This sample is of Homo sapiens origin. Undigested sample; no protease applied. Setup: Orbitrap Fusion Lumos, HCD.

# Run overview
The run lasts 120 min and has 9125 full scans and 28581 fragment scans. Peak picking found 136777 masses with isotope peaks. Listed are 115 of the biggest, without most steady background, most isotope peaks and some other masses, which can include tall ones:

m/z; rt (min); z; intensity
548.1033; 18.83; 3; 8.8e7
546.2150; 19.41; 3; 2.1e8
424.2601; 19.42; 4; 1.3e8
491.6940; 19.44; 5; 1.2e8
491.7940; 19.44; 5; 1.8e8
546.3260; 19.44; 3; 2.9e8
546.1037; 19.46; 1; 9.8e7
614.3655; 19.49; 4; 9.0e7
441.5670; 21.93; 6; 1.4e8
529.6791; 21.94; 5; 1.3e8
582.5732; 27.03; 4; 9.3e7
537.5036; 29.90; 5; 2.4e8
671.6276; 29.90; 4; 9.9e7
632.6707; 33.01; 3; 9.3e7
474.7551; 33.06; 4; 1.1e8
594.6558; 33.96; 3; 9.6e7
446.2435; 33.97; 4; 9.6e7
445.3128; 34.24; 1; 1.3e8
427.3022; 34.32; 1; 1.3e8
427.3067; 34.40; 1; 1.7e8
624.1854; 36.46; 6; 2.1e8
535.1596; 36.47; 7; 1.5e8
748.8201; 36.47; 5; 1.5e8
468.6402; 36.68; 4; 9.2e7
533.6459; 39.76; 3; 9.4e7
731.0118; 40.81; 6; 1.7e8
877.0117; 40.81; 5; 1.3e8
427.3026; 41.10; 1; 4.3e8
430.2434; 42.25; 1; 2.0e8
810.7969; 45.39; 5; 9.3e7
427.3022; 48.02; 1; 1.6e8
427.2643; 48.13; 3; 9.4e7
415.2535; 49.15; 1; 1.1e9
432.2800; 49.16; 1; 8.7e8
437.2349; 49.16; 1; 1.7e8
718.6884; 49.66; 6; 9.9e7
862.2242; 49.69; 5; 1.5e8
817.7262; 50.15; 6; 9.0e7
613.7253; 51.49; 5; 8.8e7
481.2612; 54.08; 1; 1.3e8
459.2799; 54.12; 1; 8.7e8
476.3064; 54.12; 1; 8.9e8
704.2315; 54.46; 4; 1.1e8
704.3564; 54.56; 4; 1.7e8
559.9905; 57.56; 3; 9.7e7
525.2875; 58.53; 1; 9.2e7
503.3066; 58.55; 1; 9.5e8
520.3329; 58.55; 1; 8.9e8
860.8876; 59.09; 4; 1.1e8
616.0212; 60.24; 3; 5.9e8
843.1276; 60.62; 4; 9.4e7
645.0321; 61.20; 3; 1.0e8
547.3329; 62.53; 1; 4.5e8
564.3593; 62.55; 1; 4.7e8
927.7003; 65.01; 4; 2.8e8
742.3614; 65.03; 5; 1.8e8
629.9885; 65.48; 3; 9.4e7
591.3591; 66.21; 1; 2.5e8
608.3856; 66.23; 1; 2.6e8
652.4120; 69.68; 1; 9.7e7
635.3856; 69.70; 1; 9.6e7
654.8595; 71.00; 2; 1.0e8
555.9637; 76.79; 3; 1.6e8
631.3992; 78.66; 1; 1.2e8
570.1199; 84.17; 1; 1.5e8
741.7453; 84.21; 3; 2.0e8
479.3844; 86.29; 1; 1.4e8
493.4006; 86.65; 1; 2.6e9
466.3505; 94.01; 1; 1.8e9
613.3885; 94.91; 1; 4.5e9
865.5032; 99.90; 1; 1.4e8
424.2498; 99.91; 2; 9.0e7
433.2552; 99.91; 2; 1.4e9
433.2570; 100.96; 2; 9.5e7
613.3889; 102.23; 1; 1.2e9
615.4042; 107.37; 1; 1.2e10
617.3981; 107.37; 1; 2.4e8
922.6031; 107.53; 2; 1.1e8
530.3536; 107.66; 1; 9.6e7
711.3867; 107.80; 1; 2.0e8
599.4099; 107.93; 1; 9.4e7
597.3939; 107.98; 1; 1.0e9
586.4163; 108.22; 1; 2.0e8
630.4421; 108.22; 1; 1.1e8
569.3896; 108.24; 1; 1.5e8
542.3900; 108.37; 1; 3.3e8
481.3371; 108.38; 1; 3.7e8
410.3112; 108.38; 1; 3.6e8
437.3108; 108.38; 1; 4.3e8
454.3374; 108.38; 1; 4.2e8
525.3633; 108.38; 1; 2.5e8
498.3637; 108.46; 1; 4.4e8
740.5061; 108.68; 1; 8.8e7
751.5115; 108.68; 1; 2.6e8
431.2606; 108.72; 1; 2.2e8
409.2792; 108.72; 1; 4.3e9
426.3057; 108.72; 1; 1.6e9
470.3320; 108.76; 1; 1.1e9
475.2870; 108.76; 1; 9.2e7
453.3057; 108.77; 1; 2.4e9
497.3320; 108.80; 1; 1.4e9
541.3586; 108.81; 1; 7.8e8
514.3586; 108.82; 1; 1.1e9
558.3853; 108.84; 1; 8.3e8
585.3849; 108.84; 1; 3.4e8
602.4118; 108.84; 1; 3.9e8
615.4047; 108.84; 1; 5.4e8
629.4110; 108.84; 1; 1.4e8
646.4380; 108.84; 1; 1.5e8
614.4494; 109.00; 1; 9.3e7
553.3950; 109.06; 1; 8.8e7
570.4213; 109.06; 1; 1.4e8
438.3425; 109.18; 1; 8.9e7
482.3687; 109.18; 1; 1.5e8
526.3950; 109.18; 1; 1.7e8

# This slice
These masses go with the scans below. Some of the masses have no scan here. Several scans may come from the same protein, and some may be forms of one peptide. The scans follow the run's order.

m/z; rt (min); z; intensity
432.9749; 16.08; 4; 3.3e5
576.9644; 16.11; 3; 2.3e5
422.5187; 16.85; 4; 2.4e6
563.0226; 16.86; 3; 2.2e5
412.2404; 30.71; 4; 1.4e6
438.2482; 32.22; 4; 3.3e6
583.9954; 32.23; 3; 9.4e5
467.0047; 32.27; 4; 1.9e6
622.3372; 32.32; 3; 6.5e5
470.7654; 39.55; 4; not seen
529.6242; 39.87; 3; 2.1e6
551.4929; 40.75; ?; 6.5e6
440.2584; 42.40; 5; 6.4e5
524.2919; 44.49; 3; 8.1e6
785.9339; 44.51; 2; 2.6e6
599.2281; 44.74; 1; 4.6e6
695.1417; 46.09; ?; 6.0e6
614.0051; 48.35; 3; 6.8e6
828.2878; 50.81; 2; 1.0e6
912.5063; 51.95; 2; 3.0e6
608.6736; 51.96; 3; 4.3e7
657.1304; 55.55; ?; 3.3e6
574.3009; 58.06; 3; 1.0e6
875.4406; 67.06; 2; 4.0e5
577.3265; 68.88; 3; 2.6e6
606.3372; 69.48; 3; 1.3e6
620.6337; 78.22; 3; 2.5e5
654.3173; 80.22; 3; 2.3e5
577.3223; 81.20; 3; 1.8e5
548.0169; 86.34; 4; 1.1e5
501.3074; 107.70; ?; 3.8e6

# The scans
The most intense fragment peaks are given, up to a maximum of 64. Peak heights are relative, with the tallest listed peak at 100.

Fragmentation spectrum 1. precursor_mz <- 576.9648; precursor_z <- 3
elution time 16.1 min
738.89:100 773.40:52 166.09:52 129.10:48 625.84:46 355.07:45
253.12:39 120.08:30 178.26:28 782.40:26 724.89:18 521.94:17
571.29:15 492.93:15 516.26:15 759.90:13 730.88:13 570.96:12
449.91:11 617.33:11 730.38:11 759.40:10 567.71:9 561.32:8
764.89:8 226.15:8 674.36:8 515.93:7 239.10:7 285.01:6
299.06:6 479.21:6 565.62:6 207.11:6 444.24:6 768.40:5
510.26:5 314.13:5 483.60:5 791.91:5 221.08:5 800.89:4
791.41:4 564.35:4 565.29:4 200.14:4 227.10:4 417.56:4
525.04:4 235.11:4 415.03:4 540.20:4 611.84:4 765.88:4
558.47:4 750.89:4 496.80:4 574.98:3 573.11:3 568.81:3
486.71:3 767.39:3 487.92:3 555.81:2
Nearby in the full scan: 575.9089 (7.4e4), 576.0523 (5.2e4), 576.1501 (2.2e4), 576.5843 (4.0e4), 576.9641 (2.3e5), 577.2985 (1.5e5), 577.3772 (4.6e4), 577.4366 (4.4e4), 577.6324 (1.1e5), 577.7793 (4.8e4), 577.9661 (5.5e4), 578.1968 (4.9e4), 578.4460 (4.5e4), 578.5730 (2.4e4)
Shortlist:
1) KASRKRQHEEPESF (confident, 99%)
From: Protein SET (SET, Q01105) (or a close relative)
Ion assignments: 120.08 (immonium F); 166.09 (y1); 200.14 (b2); 227.10 (internal-EP); 235.11 (y2-H2O); 253.12 (y2); 314.13 (internal-PES); 479.21 (y4); 496.80 (b8(2+)); 561.32 (b9(2+)); 570.96 (precursor-H2O(3+)); 571.29 (precursor-NH3(3+)); 617.33 (b10-NH3(2+)); 625.84 (b10(2+)); 674.36 (b11(2+)); 730.38 (b12-NH3(2+)); 730.88 (b12-NH3(2+) M+1); 738.89 (b12(2+)); 773.40 (b13-H2O(2+)); 782.40 (b13(2+)); 800.89 (y13(2+))

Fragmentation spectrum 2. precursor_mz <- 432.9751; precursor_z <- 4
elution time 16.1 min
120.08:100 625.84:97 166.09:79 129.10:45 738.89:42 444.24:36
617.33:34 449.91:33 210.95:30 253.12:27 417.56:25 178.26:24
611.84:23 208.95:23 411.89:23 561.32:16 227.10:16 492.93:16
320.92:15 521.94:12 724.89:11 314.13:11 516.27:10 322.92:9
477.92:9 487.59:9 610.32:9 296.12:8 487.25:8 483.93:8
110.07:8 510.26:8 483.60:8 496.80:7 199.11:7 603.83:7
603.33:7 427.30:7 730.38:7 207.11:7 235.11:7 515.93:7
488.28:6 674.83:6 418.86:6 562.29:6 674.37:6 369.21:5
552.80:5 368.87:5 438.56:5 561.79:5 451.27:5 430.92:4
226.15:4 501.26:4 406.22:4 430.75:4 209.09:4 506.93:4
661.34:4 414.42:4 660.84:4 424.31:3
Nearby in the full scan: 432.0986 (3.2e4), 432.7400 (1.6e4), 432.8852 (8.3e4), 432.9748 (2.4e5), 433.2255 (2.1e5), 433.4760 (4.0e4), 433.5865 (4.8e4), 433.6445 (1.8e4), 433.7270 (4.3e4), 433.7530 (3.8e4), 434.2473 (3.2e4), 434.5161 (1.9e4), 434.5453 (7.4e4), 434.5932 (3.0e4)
The same neutral mass as scan 1, at another charge and at about the same time. Recurring here: that scan's b8(2+), b9(2+), b10(2+), b11(2+), b12(2+), y1 and y2.
Shortlist:
1) KASRKRQHEEPESF (probable, 90%)
From: Protein SET (SET, Q01105) (or a close relative)
Ion assignments: 110.07 (immonium H); 120.08 (immonium F); 166.09 (y1); 199.11 (internal-EP-CO); 209.09 (internal-EP-H2O); 227.10 (internal-EP); 235.11 (y2-H2O); 253.12 (y2); 296.12 (internal-PES-H2O); 314.13 (internal-PES); 417.56 (b10(3+)); 449.91 (b11(3+)); 488.28 (b8-NH3(2+)); 492.93 (b12(3+)); 496.80 (b8(2+)); 521.94 (b13(3+)); 552.80 (b9-NH3(2+)); 561.32 (b9(2+)); 617.33 (b10-NH3(2+)); 625.84 (b10(2+)); 674.37 (b11(2+)); 730.38 (b12-NH3(2+)); 738.89 (b12(2+))

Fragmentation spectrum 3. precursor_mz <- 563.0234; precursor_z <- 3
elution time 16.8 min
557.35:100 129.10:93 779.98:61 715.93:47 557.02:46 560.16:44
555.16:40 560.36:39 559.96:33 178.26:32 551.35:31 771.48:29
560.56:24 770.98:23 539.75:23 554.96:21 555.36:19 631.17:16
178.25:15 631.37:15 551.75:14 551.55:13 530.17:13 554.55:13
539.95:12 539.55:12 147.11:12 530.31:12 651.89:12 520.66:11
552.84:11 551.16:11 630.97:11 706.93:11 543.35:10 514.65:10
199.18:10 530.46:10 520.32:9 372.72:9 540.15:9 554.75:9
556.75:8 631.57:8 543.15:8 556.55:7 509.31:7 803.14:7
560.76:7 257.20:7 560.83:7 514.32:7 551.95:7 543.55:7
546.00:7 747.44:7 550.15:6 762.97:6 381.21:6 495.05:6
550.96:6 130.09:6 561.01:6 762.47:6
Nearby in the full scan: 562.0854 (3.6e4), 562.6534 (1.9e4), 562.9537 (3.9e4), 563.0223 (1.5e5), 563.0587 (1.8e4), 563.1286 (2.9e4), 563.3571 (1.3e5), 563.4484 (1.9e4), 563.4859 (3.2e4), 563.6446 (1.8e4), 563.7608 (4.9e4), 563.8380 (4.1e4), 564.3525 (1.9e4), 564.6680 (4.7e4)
Shortlist:
1) KKKKRFSFKKSFK (probable, 95%)
From: Myristoylated alanine-rich C-kinase substrate (MARCKS, P29966)
Ion assignments: 129.10 (b2(2+)); 130.09 (y1-NH3); 147.11 (y1); 257.20 (b2); 381.21 (y3); 509.31 (y4); 520.32 (y12(3+)); 520.66 (y12(3+) M+1); 557.02 (precursor-H2O(3+)); 557.35 (precursor-NH3(3+)); 651.89 (y10(2+)); 706.93 (y11-H2O(2+)); 715.93 (y11(2+)); 762.47 (b12-NH3(2+)); 762.97 (b12-NH3(2+) M+1); 770.98 (b12(2+)); 771.48 (y12-NH3(2+)); 779.98 (y12(2+))

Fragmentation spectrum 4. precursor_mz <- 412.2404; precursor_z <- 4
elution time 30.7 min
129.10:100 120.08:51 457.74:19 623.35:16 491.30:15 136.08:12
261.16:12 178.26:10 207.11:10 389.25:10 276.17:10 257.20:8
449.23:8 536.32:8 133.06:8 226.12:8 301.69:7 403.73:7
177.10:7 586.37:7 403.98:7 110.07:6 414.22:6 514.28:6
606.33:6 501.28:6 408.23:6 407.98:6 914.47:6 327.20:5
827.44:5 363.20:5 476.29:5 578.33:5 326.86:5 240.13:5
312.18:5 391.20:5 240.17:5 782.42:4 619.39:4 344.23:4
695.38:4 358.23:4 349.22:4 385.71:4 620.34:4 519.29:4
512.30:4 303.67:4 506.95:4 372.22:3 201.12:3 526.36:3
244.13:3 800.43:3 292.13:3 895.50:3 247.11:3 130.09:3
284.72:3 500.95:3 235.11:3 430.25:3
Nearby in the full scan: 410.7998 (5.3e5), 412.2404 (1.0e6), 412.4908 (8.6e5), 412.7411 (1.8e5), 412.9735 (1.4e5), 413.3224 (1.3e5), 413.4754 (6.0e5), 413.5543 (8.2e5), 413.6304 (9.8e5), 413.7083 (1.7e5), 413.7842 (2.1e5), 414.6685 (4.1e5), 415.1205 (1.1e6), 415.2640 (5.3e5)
Shortlist:
1) KKSFKLSGFSFKKN (confident, 99%)
From: Myristoylated alanine-rich C-kinase substrate (MARCKS, P29966)
Ion assignments: 120.08 (immonium F); 129.10 (b2(2+)); 133.06 (y1); 201.12 (internal-LS); 207.11 (internal-SF-CO); 235.11 (internal-SF); 240.17 (b2-NH3); 244.13 (y2-NH3); 257.20 (b2); 261.16 (y2); 276.17 (internal-FK); 292.13 (internal-SGF); 301.69 (b5-NH3(2+)); 303.67 (y5-NH3(2+)); 312.18 (y5(2+)); 327.20 (b3-NH3); 344.23 (b3); 358.23 (b6-NH3(2+)); 363.20 (internal-KSF); 372.22 (y3-NH3); 385.71 (y6(2+)); 389.25 (y3); 407.98 (precursor-NH3(4+)); 408.23 (precursor-NH3(4+) M+1); 414.22 (y7(2+)); 430.25 (b8-NH3(2+)); 449.23 (y8-NH3(2+)); 457.74 (y8(2+)); 476.29 (internal-SFKL); 491.30 (b4); 512.30 (b9(2+)); 514.28 (y9(2+)); 519.29 (y4-NH3); 536.32 (y4); 578.33 (y10(2+)); 606.33 (y5-NH3); 619.39 (b5); 620.34 (b11-H2O(2+)); 623.35 (y5); 695.38 (y12(2+)); 827.44 (y7); 914.47 (y8)

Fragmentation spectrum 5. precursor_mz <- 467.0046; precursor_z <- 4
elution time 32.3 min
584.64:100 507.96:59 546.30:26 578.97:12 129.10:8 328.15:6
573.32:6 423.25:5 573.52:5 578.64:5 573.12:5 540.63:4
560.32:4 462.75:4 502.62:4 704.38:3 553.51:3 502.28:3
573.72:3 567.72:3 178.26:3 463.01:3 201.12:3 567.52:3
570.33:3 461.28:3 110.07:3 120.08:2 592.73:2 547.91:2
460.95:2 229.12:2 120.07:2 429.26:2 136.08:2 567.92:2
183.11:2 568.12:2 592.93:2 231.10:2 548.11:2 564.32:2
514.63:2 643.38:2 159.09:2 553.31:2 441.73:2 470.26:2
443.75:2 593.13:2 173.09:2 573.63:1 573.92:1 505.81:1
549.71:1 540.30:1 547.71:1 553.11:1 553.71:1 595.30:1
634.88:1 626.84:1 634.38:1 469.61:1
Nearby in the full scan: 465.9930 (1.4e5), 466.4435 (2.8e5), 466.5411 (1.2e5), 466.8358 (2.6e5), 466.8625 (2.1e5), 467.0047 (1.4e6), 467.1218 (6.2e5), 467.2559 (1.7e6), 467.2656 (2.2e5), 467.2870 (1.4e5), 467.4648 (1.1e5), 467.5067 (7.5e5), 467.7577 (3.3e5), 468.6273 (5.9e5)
Shortlist:
1) LDDIRKIERNRQPPD (confident, 98%)
From: Serine/threonine-protein phosphatase 5 (PPP5C, P53041)
Ion assignments: 201.12 (a2); 229.12 (b2); 231.10 (y2); 328.15 (y3); 441.73 (y7(2+)); 462.75 (precursor-NH3(4+)); 463.01 (precursor-NH3(4+) M+1); 470.26 (y11(3+)); 507.96 (y12(3+)); 546.30 (y13(3+)); 570.33 (b9(2+)); 584.64 (y14(3+)); 626.84 (y10(2+))

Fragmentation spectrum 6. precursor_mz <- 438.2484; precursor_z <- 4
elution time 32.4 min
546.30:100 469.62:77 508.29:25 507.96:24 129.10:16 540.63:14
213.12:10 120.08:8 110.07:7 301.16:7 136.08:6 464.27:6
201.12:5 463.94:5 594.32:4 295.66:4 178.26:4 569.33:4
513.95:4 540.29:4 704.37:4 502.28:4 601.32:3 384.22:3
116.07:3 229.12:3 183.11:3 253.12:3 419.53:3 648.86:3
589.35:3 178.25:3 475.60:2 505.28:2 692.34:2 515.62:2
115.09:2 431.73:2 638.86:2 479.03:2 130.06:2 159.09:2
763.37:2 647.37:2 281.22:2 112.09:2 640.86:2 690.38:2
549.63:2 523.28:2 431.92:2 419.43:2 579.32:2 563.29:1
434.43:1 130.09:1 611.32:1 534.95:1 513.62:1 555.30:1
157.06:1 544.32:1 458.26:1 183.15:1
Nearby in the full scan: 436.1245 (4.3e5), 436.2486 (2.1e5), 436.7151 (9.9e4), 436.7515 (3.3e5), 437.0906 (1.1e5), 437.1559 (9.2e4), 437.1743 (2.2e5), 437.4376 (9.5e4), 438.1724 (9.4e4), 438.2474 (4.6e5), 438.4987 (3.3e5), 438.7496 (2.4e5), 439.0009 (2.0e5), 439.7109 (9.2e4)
Relative to scan 5, the neutral mass is about 115.02 Da lighter. Shared peaks include that scan's b2. Shifted by that mass, divided by the ion's charge: that scan's y2 to 116.07 (y1 here), y3 to 213.12 (y2 here), y7(2+) to 384.22 (y6(2+) here), y10(2+) to 569.33 (y9(2+) here), y11(3+) to 431.92 (y10(3+) here).
Shortlist:
1) LDDIRKIERNRQPP (confident, 99%)
From: Serine/threonine-protein phosphatase 5 (PPP5C, P53041)
Ion assignments: 112.09 (immonium R-NH3); 116.07 (y1); 201.12 (a2); 213.12 (y2); 229.12 (b2); 384.22 (y6(2+)); 431.92 (y10(3+)); 469.62 (y11(3+)); 505.28 (y8(2+)); 507.96 (y12(3+)); 508.29 (y12(3+) M+1); 546.30 (y13(3+)); 569.33 (y9(2+)); 611.32 (y5); 638.86 (y10-NH3(2+))

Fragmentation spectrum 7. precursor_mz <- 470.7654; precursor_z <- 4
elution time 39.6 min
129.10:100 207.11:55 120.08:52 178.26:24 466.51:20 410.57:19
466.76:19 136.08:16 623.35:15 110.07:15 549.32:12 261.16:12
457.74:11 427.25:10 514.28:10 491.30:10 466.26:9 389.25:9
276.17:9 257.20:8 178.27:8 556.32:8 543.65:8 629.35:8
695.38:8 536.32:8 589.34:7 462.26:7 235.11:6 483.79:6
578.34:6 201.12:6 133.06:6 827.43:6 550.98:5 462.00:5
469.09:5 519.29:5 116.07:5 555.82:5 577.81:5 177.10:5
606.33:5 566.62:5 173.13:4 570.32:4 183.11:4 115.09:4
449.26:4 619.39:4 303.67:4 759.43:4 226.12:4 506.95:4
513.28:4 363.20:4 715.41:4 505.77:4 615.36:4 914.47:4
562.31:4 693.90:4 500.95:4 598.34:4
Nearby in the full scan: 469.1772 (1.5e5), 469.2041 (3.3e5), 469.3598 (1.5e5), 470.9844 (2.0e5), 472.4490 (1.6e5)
Against scan 4, this peptide measures about 234.10 Da heavier. Shared peaks include scan 4's y3, y4, y5, y7, y8, y8(2+), y9(2+) and y12(2+). Shifted by that mass, divided by the ion's charge: that scan's b2 to 491.30 (b4 here), b3 to 578.34 (b5 here), b9(2+) to 629.35 (b11(2+) here).
Shortlist:
1) SFKKSFKLSGFSFKKN (confident, 99%)
From: Myristoylated alanine-rich C-kinase substrate (MARCKS, P29966)
Ion assignments: 120.08 (immonium F); 133.06 (y1); 173.13 (internal-LS-CO); 183.11 (internal-LS-H2O); 201.12 (internal-LS); 207.11 (a2); 235.11 (b2); 257.20 (internal-KK); 261.16 (y2); 276.17 (internal-FK); 303.67 (y5-NH3(2+)); 363.20 (b3); 389.25 (y3); 427.25 (b7(2+)); 457.74 (y8(2+)); 466.26 (precursor-H2O(4+)); 466.51 (precursor-NH3(4+)); 466.76 (precursor-NH3(4+) M+1); 483.79 (b8(2+)); 491.30 (b4); 505.77 (y9-NH3(2+)); 514.28 (y9(2+)); 519.29 (y4-NH3); 536.32 (y4); 549.32 (y14(3+)); 555.82 (b10(2+)); 578.34 (b5); 598.34 (y15(3+)); 606.33 (y5-NH3); 623.35 (y5); 629.35 (b11(2+)); 695.38 (y12(2+)); 759.43 (y13(2+)); 827.43 (y7); 914.47 (y8)

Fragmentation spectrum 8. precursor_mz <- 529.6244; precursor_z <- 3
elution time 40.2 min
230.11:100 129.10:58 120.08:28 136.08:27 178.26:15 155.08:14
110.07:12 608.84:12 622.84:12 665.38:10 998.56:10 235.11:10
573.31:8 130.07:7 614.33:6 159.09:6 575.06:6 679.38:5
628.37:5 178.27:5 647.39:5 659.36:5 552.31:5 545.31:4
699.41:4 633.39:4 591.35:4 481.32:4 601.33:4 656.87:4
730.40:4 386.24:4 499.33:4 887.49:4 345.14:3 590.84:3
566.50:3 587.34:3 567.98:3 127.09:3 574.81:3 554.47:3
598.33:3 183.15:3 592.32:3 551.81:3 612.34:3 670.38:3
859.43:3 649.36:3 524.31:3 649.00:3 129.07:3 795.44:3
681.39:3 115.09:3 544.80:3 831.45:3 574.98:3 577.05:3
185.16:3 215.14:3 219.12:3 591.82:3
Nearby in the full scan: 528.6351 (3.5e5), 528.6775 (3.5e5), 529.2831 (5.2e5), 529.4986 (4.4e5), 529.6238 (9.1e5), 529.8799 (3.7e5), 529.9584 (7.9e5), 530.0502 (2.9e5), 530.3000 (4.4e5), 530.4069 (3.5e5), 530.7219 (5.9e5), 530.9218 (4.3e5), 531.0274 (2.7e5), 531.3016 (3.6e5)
Shortlist:
1) GVKTIEANGKM[+15.9949]VIPGG (confident, 99%)
From: Dihydropyrimidinase-related protein 3 (DPYSL3, Q14195)
Ion assignments: 127.09 (internal-PG-CO); 129.10 (a2); 155.08 (internal-PG); 215.14 (internal-TI); 230.11 (y3); 386.24 (b4); 481.32 (b5-H2O); 499.33 (b5); 573.31 (b11(2+)); 601.33 (y12(2+)); 614.33 (b12-NH3(2+)); 622.84 (b12(2+)); 628.37 (b6); 670.38 (b13-H2O(2+)); 679.38 (b13(2+)); 681.39 (b7-H2O); 699.41 (b7); 795.44 (b8-H2O); 998.56 (b10)

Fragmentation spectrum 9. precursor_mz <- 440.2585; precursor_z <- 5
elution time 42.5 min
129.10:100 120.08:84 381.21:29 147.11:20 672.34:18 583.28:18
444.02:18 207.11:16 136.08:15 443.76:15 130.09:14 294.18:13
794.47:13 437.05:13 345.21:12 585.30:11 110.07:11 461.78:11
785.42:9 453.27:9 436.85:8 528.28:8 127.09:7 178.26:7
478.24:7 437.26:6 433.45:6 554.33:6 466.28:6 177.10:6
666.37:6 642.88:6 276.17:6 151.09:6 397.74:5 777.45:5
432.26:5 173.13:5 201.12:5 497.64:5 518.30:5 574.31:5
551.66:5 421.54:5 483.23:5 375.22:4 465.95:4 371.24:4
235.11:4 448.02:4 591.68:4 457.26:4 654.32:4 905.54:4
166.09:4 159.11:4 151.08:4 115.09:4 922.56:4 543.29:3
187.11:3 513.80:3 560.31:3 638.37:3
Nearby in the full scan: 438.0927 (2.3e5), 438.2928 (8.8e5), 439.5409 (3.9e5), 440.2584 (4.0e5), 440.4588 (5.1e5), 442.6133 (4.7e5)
Shortlist:
1) KKRFSFKKSFKLSGFSFK (confident, 99%)
From: Myristoylated alanine-rich C-kinase substrate (MARCKS, P29966)
Ion assignments: 120.08 (immonium F); 129.10 (b2(2+)); 130.09 (y1-NH3); 147.11 (y1); 173.13 (internal-LS-CO); 201.12 (internal-LS); 207.11 (internal-FS-CO); 235.11 (internal-FS); 276.17 (y2-H2O); 294.18 (y2); 381.21 (y3); 397.74 (b6(2+)); 436.85 (precursor-NH3(5+)); 437.05 (precursor-NH3(5+) M+1); 437.26 (precursor-NH3(5+) M+2); 453.27 (b7-NH3(2+)); 457.26 (y8(2+)); 461.78 (b7(2+)); 528.28 (y4); 574.31 (y10(2+)); 585.30 (y5); 642.88 (b10(2+)); 654.32 (y6-H2O); 672.34 (y6); 777.45 (b6-NH3); 785.42 (y7); 794.47 (b6); 905.54 (b7-NH3); 922.56 (b7)

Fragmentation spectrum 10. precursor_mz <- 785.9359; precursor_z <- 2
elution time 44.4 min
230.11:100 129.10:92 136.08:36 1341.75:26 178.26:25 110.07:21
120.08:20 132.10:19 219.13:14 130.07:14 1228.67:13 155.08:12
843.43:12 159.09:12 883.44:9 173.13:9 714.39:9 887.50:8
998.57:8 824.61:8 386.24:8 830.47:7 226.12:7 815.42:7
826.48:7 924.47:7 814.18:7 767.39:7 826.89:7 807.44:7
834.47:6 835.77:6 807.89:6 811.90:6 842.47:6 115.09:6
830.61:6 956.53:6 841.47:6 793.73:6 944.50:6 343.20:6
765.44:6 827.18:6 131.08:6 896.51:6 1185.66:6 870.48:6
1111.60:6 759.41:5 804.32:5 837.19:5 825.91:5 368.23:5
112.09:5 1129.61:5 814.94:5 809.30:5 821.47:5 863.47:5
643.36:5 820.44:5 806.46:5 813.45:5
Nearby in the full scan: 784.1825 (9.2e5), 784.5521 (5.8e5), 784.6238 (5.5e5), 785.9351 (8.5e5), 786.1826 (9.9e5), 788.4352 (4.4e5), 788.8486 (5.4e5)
Relative to scan 8, this peptide measures about 15.99 Da lighter. Recurring here: scan 8's b4, b10 and y3.
Shortlist:
1) GVKTIEANGKMVIPGG (probable, 90%)
From: Dihydropyrimidinase-related protein 3 (DPYSL3, Q14195)
Ion assignments: 129.10 (a2); 230.11 (y3); 343.20 (y4); 368.23 (b4-H2O); 386.24 (b4); 813.45 (b8); 842.47 (a9); 870.48 (b9); 998.57 (b10); 1111.60 (b11-H2O); 1129.61 (b11); 1228.67 (b12); 1341.75 (b13)

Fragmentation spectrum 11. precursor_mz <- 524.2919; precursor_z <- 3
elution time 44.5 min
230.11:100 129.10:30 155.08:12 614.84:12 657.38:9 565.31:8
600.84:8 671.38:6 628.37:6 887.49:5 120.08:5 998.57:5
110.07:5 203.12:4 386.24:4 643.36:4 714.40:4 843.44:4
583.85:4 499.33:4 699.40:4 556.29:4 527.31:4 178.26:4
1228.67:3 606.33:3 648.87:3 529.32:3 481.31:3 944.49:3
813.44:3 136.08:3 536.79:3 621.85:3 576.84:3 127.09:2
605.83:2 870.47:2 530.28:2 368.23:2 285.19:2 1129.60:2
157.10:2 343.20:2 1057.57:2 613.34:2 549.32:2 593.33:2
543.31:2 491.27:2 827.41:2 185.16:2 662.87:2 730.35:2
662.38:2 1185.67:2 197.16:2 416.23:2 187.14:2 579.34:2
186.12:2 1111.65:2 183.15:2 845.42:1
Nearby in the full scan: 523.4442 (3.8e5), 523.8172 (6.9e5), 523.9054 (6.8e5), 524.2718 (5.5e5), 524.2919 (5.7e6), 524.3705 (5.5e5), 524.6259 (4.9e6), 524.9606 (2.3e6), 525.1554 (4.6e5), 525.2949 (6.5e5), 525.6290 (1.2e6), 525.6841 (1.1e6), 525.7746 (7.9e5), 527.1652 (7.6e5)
The same neutral mass as scan 10, at another charge and at about the same time. The peaks in common include scan 10's b4, b8, b9, b10, b11, b12, y3 and y4.
Shortlist:
1) GVKTIEANGKMVIPGG (confident, 99%)
From: Dihydropyrimidinase-related protein 3 (DPYSL3, Q14195)
Ion assignments: 127.09 (internal-PG-CO); 129.10 (a2); 155.08 (internal-PG); 157.10 (b2); 186.12 (internal-GK); 230.11 (y3); 285.19 (b3); 343.20 (y4); 368.23 (b4-H2O); 386.24 (b4); 416.23 (internal-GKMV); 481.31 (b5-H2O); 491.27 (b10-NH3(2+)); 499.33 (b5); 565.31 (b11(2+)); 605.83 (b12-H2O(2+)); 606.33 (b12-NH3(2+)); 614.84 (b12(2+)); 628.37 (b6); 662.38 (b13-H2O(2+)); 662.87 (b13-NH3(2+)); 671.38 (b13(2+)); 699.40 (b7); 813.44 (b8); 870.47 (b9); 998.57 (b10); 1129.60 (b11); 1228.67 (b12)

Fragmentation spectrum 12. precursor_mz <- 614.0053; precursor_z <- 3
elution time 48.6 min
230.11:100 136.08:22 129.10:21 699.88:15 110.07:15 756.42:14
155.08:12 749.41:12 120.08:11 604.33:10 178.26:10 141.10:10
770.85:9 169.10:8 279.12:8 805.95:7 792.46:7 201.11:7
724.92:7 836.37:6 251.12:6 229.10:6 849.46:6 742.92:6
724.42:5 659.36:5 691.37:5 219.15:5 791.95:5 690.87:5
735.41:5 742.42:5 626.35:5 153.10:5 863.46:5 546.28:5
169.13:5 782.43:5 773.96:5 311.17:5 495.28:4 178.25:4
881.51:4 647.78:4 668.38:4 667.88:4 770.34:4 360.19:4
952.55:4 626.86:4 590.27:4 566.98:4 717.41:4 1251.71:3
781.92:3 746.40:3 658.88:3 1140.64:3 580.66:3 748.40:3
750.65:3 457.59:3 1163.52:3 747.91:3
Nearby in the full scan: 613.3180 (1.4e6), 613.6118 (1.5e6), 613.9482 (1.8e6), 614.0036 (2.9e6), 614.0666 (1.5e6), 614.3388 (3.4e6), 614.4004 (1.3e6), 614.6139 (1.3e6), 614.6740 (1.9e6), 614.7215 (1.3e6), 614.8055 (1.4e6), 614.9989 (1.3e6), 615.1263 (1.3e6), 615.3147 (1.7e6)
Against scan 8, the neutral mass is about 253.14 Da heavier. Recurring here: scan 8's y3. Shifted by that mass, divided by the ion's charge: scan 8's b6 to 881.51 (b9 here), b7 to 952.55 (b10 here), b10 to 1251.71 (b13 here), b11(2+) to 699.88 (b14(2+) here), b12(2+) to 749.41 (b15(2+) here).
Shortlist:
1) VPGGVKTIEANGKM[+15.9949]VIPGG (probable, 90%)
From: Dihydropyrimidinase-related protein 3 (DPYSL3, Q14195)
Ion assignments: 169.13 (a2); 230.11 (y3); 311.17 (b4); 360.19 (internal-M[+15.9949]VI); 626.35 (b13(2+)); 690.87 (b14-H2O(2+)); 691.37 (b14-H2O(2+) M+1); 699.88 (b14(2+)); 749.41 (b15(2+)); 756.42 (y15-H2O(2+)); 805.95 (b16(2+)); 881.51 (b9); 952.55 (b10); 1251.71 (b13)

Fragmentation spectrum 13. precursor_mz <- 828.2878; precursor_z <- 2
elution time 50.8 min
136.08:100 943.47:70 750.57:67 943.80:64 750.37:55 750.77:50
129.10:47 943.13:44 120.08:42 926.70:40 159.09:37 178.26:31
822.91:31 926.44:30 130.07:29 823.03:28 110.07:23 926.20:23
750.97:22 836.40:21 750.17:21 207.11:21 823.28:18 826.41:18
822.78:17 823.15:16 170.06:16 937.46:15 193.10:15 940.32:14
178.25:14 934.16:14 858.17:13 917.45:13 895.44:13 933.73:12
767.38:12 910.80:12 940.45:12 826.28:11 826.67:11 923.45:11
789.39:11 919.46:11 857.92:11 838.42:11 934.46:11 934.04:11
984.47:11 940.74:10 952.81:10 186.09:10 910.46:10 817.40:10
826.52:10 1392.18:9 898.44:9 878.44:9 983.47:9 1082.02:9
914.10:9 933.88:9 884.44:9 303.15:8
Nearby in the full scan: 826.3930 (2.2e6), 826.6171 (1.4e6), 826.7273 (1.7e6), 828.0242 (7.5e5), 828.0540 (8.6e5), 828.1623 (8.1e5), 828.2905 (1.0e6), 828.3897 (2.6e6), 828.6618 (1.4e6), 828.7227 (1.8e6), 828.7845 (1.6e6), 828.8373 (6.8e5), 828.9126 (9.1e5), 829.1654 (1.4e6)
Shortlist: no confident match

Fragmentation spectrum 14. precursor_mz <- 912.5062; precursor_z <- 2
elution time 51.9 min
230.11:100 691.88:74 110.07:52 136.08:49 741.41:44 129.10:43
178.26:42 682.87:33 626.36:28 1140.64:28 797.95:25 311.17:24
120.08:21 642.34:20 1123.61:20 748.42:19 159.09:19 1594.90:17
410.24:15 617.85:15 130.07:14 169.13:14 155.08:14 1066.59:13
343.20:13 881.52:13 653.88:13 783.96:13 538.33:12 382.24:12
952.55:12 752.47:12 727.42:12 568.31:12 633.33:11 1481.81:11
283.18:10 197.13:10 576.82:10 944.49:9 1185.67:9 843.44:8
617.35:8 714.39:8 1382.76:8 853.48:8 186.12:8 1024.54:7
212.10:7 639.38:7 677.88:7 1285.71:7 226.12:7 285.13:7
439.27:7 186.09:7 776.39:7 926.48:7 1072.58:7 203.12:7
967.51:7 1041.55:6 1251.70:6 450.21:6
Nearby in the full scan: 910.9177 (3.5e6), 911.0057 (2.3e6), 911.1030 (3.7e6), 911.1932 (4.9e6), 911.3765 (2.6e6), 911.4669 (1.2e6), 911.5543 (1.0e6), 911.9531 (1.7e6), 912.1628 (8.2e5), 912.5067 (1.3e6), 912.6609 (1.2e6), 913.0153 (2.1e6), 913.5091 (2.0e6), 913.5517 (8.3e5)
Relative to scan 12, this peptide measures about 16.00 Da lighter. The peaks in common include that scan's b4, b10, b13, b13(2+) and y3. Moved by the same mass, divided by the ion's charge: scan 12's b14(2+) to 691.88, b15(2+) to 741.41, b16(2+) to 797.95.
Shortlist:
1) VPGGVKTIEANGKMVIPGG (confident, 99%)
From: Dihydropyrimidinase-related protein 3 (DPYSL3, Q14195)
Ion assignments: 155.08 (internal-PG); 169.13 (a2); 186.09 (internal-AN); 186.12 (internal-GK); 197.13 (b2); 212.10 (y3-H2O); 230.11 (y3); 283.18 (a4); 311.17 (b4); 343.20 (y4); 382.24 (a5); 410.24 (b5); 439.27 (internal-PGGVK); 538.33 (b6); 617.35 (b13-H2O(2+)); 617.85 (b13-NH3(2+)); 626.36 (b13(2+)); 639.38 (b7); 682.87 (b14-H2O(2+)); 691.88 (b14(2+)); 741.41 (b15(2+)); 748.42 (y15-H2O(2+)); 752.47 (b8); 797.95 (b16(2+)); 926.48 (y10-NH3); 952.55 (b10); 1066.59 (b11); 1123.61 (b12); 1251.70 (b13); 1382.76 (b14); 1481.81 (b15); 1594.90 (b16)

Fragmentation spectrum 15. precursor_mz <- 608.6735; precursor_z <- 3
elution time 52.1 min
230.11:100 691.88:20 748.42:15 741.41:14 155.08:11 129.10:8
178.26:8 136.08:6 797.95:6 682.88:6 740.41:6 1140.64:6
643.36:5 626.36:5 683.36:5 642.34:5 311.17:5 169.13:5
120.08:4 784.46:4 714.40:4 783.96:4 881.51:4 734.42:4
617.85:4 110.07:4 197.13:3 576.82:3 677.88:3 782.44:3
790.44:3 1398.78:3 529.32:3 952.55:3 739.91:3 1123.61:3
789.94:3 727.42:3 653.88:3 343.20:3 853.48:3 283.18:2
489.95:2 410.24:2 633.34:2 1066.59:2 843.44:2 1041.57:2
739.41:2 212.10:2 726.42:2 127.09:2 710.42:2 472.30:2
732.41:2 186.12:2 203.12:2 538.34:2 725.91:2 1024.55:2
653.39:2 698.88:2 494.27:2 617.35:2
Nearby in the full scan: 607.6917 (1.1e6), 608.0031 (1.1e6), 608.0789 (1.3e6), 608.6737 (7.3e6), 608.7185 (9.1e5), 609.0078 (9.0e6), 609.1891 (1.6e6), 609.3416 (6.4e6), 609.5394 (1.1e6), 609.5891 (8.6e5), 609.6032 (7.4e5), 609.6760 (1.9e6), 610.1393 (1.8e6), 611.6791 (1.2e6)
Same neutral mass as scan 14, in a different charge state and at about the same time. Shared peaks include that scan's b11, b12, b13(2+), b14(2+), b15(2+), b16(2+), y3 and y4.
Shortlist:
1) VPGGVKTIEANGKMVIPGG (confident, 99%)
From: Dihydropyrimidinase-related protein 3 (DPYSL3, Q14195)
Ion assignments: 127.09 (internal-PG-CO); 155.08 (internal-PG); 169.13 (a2); 186.12 (internal-GK); 197.13 (b2); 212.10 (y3-H2O); 230.11 (y3); 283.18 (a4); 311.17 (b4); 343.20 (y4); 410.24 (b5); 472.30 (internal-KMVI); 538.34 (b6); 617.35 (b13-H2O(2+)); 617.85 (b13-NH3(2+)); 626.36 (b13(2+)); 682.88 (b14-H2O(2+)); 683.36 (b14-NH3(2+)); 691.88 (b14(2+)); 698.88 (y14-H2O(2+)); 732.41 (b15-H2O(2+)); 741.41 (b15(2+)); 748.42 (y15-H2O(2+)); 797.95 (b16(2+)); 881.51 (b9); 952.55 (b10); 1066.59 (b11); 1123.61 (b12)

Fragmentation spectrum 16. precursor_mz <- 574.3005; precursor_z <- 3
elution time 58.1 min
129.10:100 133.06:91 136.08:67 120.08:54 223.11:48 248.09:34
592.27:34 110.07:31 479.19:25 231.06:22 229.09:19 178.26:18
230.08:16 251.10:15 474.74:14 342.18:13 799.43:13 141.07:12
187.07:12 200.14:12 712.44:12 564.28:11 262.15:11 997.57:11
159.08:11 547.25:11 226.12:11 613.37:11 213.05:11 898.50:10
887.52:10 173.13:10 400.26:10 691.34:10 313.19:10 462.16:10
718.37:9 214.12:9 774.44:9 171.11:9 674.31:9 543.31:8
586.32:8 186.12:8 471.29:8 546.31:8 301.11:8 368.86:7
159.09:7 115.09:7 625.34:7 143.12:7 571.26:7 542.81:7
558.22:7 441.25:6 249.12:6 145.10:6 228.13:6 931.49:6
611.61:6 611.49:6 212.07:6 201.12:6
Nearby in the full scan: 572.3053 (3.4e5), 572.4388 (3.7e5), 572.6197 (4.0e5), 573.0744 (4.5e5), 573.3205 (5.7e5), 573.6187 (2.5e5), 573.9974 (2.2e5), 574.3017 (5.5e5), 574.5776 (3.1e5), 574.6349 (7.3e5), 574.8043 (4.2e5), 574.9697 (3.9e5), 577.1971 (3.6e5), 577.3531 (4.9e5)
Shortlist:
1) SYNNIVVNVKTAVADN (confident, 99%)
From: Laminin subunit alpha-2 (LAMA2, P24043)
Ion assignments: 133.06 (y1); 136.08 (immonium Y); 143.12 (internal-AV-CO); 159.08 (internal-AD-CO); 171.11 (internal-AV); 186.12 (internal-VN-CO); 187.07 (internal-AD); 200.14 (internal-NI-CO); 214.12 (internal-VN); 223.11 (a2); 228.13 (internal-NI); 229.09 (internal-NN); 230.08 (y2-H2O); 231.06 (y2-NH3); 248.09 (y2); 251.10 (b2); 301.11 (y3-H2O); 313.19 (internal-VVN); 342.18 (internal-NNI); 400.26 (internal-VKTA); 441.25 (internal-NNIV); 462.16 (b4-NH3); 479.19 (b4); 564.28 (a5); 592.27 (b5); 674.31 (b6-NH3); 691.34 (b6); 718.37 (y7); 799.43 (y8-H2O); 931.49 (y9)

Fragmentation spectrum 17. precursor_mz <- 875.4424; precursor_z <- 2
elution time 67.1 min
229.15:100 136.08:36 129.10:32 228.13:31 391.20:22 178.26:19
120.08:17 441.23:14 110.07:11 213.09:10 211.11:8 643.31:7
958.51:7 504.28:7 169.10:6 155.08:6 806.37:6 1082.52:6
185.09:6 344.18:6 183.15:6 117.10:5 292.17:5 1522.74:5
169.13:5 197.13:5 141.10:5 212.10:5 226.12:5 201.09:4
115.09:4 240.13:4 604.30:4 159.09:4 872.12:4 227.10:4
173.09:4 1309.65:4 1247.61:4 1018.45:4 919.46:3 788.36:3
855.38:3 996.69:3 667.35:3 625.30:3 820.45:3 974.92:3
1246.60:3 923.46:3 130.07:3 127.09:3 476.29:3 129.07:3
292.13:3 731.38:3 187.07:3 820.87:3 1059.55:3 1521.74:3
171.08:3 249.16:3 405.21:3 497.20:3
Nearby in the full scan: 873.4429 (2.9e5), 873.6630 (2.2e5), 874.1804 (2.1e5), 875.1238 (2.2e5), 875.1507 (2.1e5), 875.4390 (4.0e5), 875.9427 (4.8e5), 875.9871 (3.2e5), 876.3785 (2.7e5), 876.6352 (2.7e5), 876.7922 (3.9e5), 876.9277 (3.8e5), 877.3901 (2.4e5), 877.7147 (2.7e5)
Shortlist:
1) VQYIYKYTSYPDPI (confident, 99%)
From: Tumor necrosis factor ligand superfamily member 10 (TNFSF10, P50591)
Ion assignments: 136.08 (immonium Y); 185.09 (internal-PD-CO); 211.11 (b2-NH3); 213.09 (internal-PD); 228.13 (b2); 229.15 (y2); 292.13 (internal-QY); 292.17 (internal-YK); 344.18 (y3); 391.20 (b3); 405.21 (internal-QYI); 441.23 (y4); 476.29 (a4); 504.28 (b4); 604.30 (y5); 667.35 (b5); 958.51 (b7); 1059.55 (b8); 1246.60 (y10); 1247.61 (y10 M+1); 1309.65 (b10); 1521.74 (b12); 1522.74 (y12)

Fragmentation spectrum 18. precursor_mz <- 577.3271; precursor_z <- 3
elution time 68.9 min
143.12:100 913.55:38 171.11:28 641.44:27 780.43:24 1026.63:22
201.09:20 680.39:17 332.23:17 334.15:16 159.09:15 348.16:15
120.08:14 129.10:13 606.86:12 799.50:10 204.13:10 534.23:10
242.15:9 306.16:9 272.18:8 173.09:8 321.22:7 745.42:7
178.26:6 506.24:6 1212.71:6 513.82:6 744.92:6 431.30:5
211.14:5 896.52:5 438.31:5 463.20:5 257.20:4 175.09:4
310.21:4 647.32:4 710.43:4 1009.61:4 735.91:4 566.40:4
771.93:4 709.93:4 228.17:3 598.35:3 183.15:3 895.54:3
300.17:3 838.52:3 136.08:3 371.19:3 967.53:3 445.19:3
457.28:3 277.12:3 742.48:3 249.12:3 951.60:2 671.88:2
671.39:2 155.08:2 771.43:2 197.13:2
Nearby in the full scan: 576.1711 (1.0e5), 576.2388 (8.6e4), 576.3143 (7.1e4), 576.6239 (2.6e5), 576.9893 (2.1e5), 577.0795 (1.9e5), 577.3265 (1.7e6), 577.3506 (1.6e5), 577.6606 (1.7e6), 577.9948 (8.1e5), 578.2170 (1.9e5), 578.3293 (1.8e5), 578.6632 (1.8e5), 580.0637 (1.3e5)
Shortlist:
1) GIAEFWINGTPLVKKG (confident, 99%)
From: Serum amyloid P-component (APCS, P02743)
Ion assignments: 120.08 (immonium F); 143.12 (a2); 159.09 (immonium W); 171.11 (b2); 173.09 (internal-AE-CO); 183.15 (internal-PL-CO); 201.09 (internal-AE); 204.13 (y2); 211.14 (internal-PL); 228.17 (internal-VK); 242.15 (b3); 249.12 (internal-EF-CO); 257.20 (internal-KK); 272.18 (internal-WI-CO); 277.12 (internal-EF); 300.17 (internal-WI); 306.16 (internal-FW-CO); 310.21 (internal-PLV); 321.22 (y6(2+)); 332.23 (y3); 334.15 (internal-FW); 348.16 (internal-AEF); 371.19 (b4); 431.30 (y4); 438.31 (internal-PLVK); 445.19 (internal-EFW-H2O); 457.28 (y9(2+)); 463.20 (internal-EFW); 513.82 (y10(2+)); 534.23 (internal-AEFW); 566.40 (internal-PLVKK); 598.35 (y11-NH3(2+)); 606.86 (y11(2+)); 641.44 (y6); 671.39 (y12-H2O(2+)); 671.88 (y12-NH3(2+)); 680.39 (y12(2+)); 735.91 (y13-H2O(2+)); 742.48 (y7); 744.92 (y13(2+)); 745.42 (y13(2+) M+1); 771.43 (y14-H2O(2+)); 771.93 (y14-NH3(2+)); 780.43 (y14(2+)); 799.50 (y8); 895.54 (y9-H2O); 896.52 (y9-NH3); 913.55 (y9); 1009.61 (y10-NH3); 1026.63 (y10); 1212.71 (y11)

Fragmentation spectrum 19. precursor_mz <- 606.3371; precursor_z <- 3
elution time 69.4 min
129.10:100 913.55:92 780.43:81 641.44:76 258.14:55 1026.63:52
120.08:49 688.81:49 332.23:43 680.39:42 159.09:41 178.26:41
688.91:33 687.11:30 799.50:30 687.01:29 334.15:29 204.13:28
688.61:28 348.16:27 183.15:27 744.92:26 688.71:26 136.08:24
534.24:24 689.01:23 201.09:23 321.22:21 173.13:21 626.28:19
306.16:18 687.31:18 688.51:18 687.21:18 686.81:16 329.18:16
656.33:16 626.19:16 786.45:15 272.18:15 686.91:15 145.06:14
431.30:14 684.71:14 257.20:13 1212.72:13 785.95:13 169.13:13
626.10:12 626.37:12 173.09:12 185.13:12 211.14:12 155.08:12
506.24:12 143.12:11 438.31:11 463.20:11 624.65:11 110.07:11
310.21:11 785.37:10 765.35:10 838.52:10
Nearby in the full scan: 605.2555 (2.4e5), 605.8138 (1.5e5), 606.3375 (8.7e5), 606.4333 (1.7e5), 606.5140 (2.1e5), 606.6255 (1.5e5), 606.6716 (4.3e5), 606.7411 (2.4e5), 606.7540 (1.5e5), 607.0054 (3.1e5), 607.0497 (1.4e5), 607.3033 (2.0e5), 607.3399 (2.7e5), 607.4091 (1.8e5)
Compared with scan 18, this peptide measures about 87.03 Da heavier. Shared peaks include scan 18's y6(2+), y8, y9, y10, y11, y12(2+), y13(2+) and y14(2+). Moved by the same mass: that scan's b2 to 258.14 (b3 here), b3 to 329.18 (b4 here).
Shortlist:
1) SGIAEFWINGTPLVKKG (confident, 99%)
From: Serum amyloid P-component (APCS, P02743)
Ion assignments: 120.08 (immonium F); 145.06 (b2); 159.09 (immonium W); 173.09 (internal-AE-CO); 183.15 (internal-PL-CO); 185.13 (internal-IA); 201.09 (internal-AE); 204.13 (y2); 211.14 (internal-PL); 257.20 (internal-KK); 258.14 (b3); 306.16 (internal-FW-CO); 310.21 (internal-PLV); 321.22 (y6(2+)); 329.18 (b4); 332.23 (y3); 334.15 (internal-FW); 348.16 (internal-AEF); 431.30 (y4); 438.31 (internal-PLVK); 463.20 (internal-EFW); 534.24 (internal-AEFW); 641.44 (y6); 680.39 (y12(2+)); 744.92 (y13(2+)); 780.43 (y14(2+)); 799.50 (y8); 913.55 (y9); 1026.63 (y10); 1212.72 (y11)

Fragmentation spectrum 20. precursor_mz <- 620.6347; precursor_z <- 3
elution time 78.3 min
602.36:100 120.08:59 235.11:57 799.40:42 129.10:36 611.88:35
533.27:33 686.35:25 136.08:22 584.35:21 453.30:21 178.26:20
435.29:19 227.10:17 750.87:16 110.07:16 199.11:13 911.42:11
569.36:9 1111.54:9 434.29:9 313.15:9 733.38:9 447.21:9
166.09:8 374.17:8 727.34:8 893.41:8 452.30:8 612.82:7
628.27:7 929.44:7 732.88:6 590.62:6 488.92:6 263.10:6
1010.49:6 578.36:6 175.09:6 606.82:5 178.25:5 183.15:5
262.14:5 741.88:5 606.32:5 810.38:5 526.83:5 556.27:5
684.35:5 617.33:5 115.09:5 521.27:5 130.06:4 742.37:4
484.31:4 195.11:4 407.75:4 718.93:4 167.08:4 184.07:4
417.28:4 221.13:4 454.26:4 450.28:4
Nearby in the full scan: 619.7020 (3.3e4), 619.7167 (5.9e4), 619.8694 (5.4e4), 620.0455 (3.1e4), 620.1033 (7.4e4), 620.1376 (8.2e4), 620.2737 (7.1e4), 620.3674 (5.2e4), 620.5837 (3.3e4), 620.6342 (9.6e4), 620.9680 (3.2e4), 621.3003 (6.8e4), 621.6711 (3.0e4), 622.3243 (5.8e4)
Shortlist:
1) DFPEFLTMMARKMKD (confident, 99%)
From: Calmodulin-1 (CALM1, P0DP23)
Ion assignments: 120.08 (immonium F); 235.11 (a2); 262.14 (y2); 263.10 (b2); 374.17 (internal-FPE); 521.27 (y4); 533.27 (y13(3+)); 556.27 (y9(2+)); 612.82 (y10(2+)); 686.35 (y11(2+)); 750.87 (y12(2+)); 799.40 (y13(2+)); 1010.49 (y8); 1111.54 (y9)

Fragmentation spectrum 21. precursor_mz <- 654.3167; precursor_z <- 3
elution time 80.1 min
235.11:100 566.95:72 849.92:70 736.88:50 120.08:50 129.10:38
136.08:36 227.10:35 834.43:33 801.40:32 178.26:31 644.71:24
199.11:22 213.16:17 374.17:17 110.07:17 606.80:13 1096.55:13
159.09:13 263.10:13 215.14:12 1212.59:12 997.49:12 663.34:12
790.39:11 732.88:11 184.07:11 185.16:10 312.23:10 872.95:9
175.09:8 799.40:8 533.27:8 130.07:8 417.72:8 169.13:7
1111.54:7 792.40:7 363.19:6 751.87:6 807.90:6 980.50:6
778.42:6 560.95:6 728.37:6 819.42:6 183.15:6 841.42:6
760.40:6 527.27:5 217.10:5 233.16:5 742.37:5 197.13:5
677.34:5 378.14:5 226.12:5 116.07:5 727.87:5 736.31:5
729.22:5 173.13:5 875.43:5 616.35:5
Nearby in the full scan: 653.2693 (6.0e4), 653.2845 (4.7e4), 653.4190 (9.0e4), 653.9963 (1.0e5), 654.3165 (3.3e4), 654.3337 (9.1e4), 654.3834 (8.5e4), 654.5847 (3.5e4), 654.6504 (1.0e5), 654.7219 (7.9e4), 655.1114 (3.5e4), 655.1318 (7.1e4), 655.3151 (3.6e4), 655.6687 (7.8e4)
Compared with scan 20, the neutral mass is about 101.05 Da heavier. Shared peaks include that scan's b2. Moved by the same mass, divided by the ion's charge: that scan's y2 to 363.19 (y3 here), y8 to 1111.54 (y9 here), y9 to 1212.59 (y10 here), y9(2+) to 606.80 (y10(2+) here), y10(2+) to 663.34 (y11(2+) here).
Shortlist:
1) DFPEFLTMMARKMKDT (confident, 99%)
From: Calmodulin-1 (CALM1, P0DP23)
Ion assignments: 120.08 (immonium F); 197.13 (internal-LT-H2O); 199.11 (internal-PE-CO); 215.14 (internal-LT); 227.10 (internal-PE); 235.11 (a2); 263.10 (b2); 363.19 (y3); 374.17 (internal-FPE); 566.95 (y14(3+)); 606.80 (y10(2+)); 663.34 (y11(2+)); 727.87 (y12-H2O(2+)); 728.37 (y12-H2O(2+) M+1); 736.88 (y12(2+)); 778.42 (y6); 792.40 (y13-H2O(2+)); 801.40 (y13(2+)); 841.42 (y14-NH3(2+)); 849.92 (y14(2+)); 980.50 (y8); 1111.54 (y9); 1212.59 (y10)

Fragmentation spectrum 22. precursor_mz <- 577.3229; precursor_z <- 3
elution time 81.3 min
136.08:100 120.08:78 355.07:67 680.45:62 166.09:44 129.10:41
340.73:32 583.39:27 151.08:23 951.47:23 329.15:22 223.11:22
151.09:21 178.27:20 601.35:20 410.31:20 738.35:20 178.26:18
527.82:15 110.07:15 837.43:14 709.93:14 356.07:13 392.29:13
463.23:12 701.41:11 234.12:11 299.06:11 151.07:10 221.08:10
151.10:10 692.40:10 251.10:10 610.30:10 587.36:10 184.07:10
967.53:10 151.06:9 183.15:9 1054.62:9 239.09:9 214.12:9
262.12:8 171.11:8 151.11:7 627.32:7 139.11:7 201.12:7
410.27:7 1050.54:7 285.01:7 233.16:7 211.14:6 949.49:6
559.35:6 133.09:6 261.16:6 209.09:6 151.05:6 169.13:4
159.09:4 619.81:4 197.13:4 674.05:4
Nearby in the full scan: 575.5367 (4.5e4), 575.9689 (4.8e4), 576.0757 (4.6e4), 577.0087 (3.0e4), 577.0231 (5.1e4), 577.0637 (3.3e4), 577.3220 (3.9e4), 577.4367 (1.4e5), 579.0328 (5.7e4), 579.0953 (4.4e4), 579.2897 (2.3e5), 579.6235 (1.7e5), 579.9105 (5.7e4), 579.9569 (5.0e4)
Shortlist:
1) IKKAGTELVNFLSYF (probable, 90%)
From: Apolipoprotein A-II (APOA2, P02652)
Ion assignments: 120.08 (immonium F); 136.08 (immonium Y); 166.09 (y1); 329.15 (y2); 527.82 (b10(2+)); 601.35 (b11(2+)); 692.40 (b13-H2O(2+)); 701.41 (b13(2+)); 1054.62 (b10)

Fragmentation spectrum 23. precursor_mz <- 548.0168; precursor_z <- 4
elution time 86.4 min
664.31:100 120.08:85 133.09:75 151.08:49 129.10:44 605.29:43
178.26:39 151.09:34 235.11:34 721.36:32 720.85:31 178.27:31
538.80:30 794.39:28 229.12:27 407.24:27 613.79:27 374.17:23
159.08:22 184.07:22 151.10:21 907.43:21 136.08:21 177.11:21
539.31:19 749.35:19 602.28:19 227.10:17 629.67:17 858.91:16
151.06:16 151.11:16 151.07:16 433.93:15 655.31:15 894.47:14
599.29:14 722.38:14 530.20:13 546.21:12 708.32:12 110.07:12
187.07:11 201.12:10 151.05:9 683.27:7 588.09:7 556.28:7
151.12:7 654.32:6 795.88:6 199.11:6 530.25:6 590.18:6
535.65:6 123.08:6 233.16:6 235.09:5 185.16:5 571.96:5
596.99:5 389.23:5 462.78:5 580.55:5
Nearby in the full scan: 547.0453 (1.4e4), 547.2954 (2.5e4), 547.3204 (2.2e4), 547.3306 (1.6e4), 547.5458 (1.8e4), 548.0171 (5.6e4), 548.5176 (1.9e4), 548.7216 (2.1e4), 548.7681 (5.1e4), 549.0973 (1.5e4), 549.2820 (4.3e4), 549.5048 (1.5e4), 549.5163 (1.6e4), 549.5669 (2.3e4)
Shortlist:
1) IDFPEFLTMMARKMKDTD (probable, 90%)
From: Calmodulin-1 (CALM1, P0DP23)
Ion assignments: 120.08 (immonium F); 201.12 (a2); 229.12 (b2); 235.09 (y2); 374.17 (internal-FPE); 602.28 (b5); 605.29 (y15(3+)); 613.79 (y10(2+)); 654.32 (y16(3+)); 655.31 (y11-H2O(2+)); 664.31 (y11(2+)); 720.85 (y12(2+)); 721.36 (a6); 749.35 (b6); 794.39 (y13(2+)); 858.91 (y14(2+)); 907.43 (y15(2+))

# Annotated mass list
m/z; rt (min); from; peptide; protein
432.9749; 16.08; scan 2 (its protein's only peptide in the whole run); KASRKRQHEEPESF; SET (or a close relative) (rests on one peptide)
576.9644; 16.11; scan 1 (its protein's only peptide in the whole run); KASRKRQHEEPESF; SET (or a close relative) (rests on one peptide)
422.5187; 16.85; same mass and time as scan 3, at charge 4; KKKKRFSFKKSFK; MARCKS
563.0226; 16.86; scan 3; KKKKRFSFKKSFK; MARCKS
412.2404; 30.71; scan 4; KKSFKLSGFSFKKN; MARCKS
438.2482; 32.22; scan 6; LDDIRKIERNRQPP; PPP5C
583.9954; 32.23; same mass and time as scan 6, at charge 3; LDDIRKIERNRQPP; PPP5C
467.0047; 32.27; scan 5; LDDIRKIERNRQPPD; PPP5C
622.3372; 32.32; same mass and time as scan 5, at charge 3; LDDIRKIERNRQPPD; PPP5C
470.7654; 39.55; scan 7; SFKKSFKLSGFSFKKN; MARCKS
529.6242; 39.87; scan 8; GVKTIEANGKM[+15.9949]VIPGG; DPYSL3
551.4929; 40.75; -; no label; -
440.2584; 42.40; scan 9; KKRFSFKKSFKLSGFSFK; MARCKS
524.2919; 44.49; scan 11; GVKTIEANGKMVIPGG; DPYSL3
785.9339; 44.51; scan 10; GVKTIEANGKMVIPGG; DPYSL3
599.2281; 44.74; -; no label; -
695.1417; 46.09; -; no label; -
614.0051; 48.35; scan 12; VPGGVKTIEANGKM[+15.9949]VIPGG; DPYSL3
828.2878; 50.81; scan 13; no label; -
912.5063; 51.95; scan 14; VPGGVKTIEANGKMVIPGG; DPYSL3
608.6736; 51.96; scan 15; VPGGVKTIEANGKMVIPGG; DPYSL3
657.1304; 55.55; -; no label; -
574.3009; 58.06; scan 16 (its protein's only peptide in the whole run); SYNNIVVNVKTAVADN; LAMA2 (rests on one peptide)
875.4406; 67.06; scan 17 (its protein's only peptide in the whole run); VQYIYKYTSYPDPI; TNFSF10 (rests on one peptide)
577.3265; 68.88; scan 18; GIAEFWINGTPLVKKG; APCS
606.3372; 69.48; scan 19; SGIAEFWINGTPLVKKG; APCS
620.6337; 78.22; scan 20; DFPEFLTMMARKMKD; CALM1
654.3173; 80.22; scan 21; DFPEFLTMMARKMKDT; CALM1
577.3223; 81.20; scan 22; IKKAGTELVNFLSYF; APOA2
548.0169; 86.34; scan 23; IDFPEFLTMMARKMKDTD; CALM1
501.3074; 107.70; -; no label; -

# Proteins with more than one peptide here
- Scans 3, 4, 7 and 9: 4 peptides of Myristoylated alanine-rich C-kinase substrate (MARCKS, P29966). These scans cover residues 153-174 of its 332 residues.
- Scans 5 and 6: 2 peptides of Serine/threonine-protein phosphatase 5 (PPP5C, P53041). These scans cover residues 363-377 of its 499 residues.
- Scans 8, 10, 11, 12, 14 and 15: 2 peptides of Dihydropyrimidinase-related protein 3 (DPYSL3, Q14195). These scans cover residues 51-69 of its 570 residues.
- Scans 18 and 19: 2 peptides of Serum amyloid P-component (APCS, P02743). These scans cover residues 121-137 of its 223 residues.
- Scans 20, 21 and 23: 3 peptides of Calmodulin-1 (CALM1, P0DP23). These scans cover residues 64-81 of its 149 residues.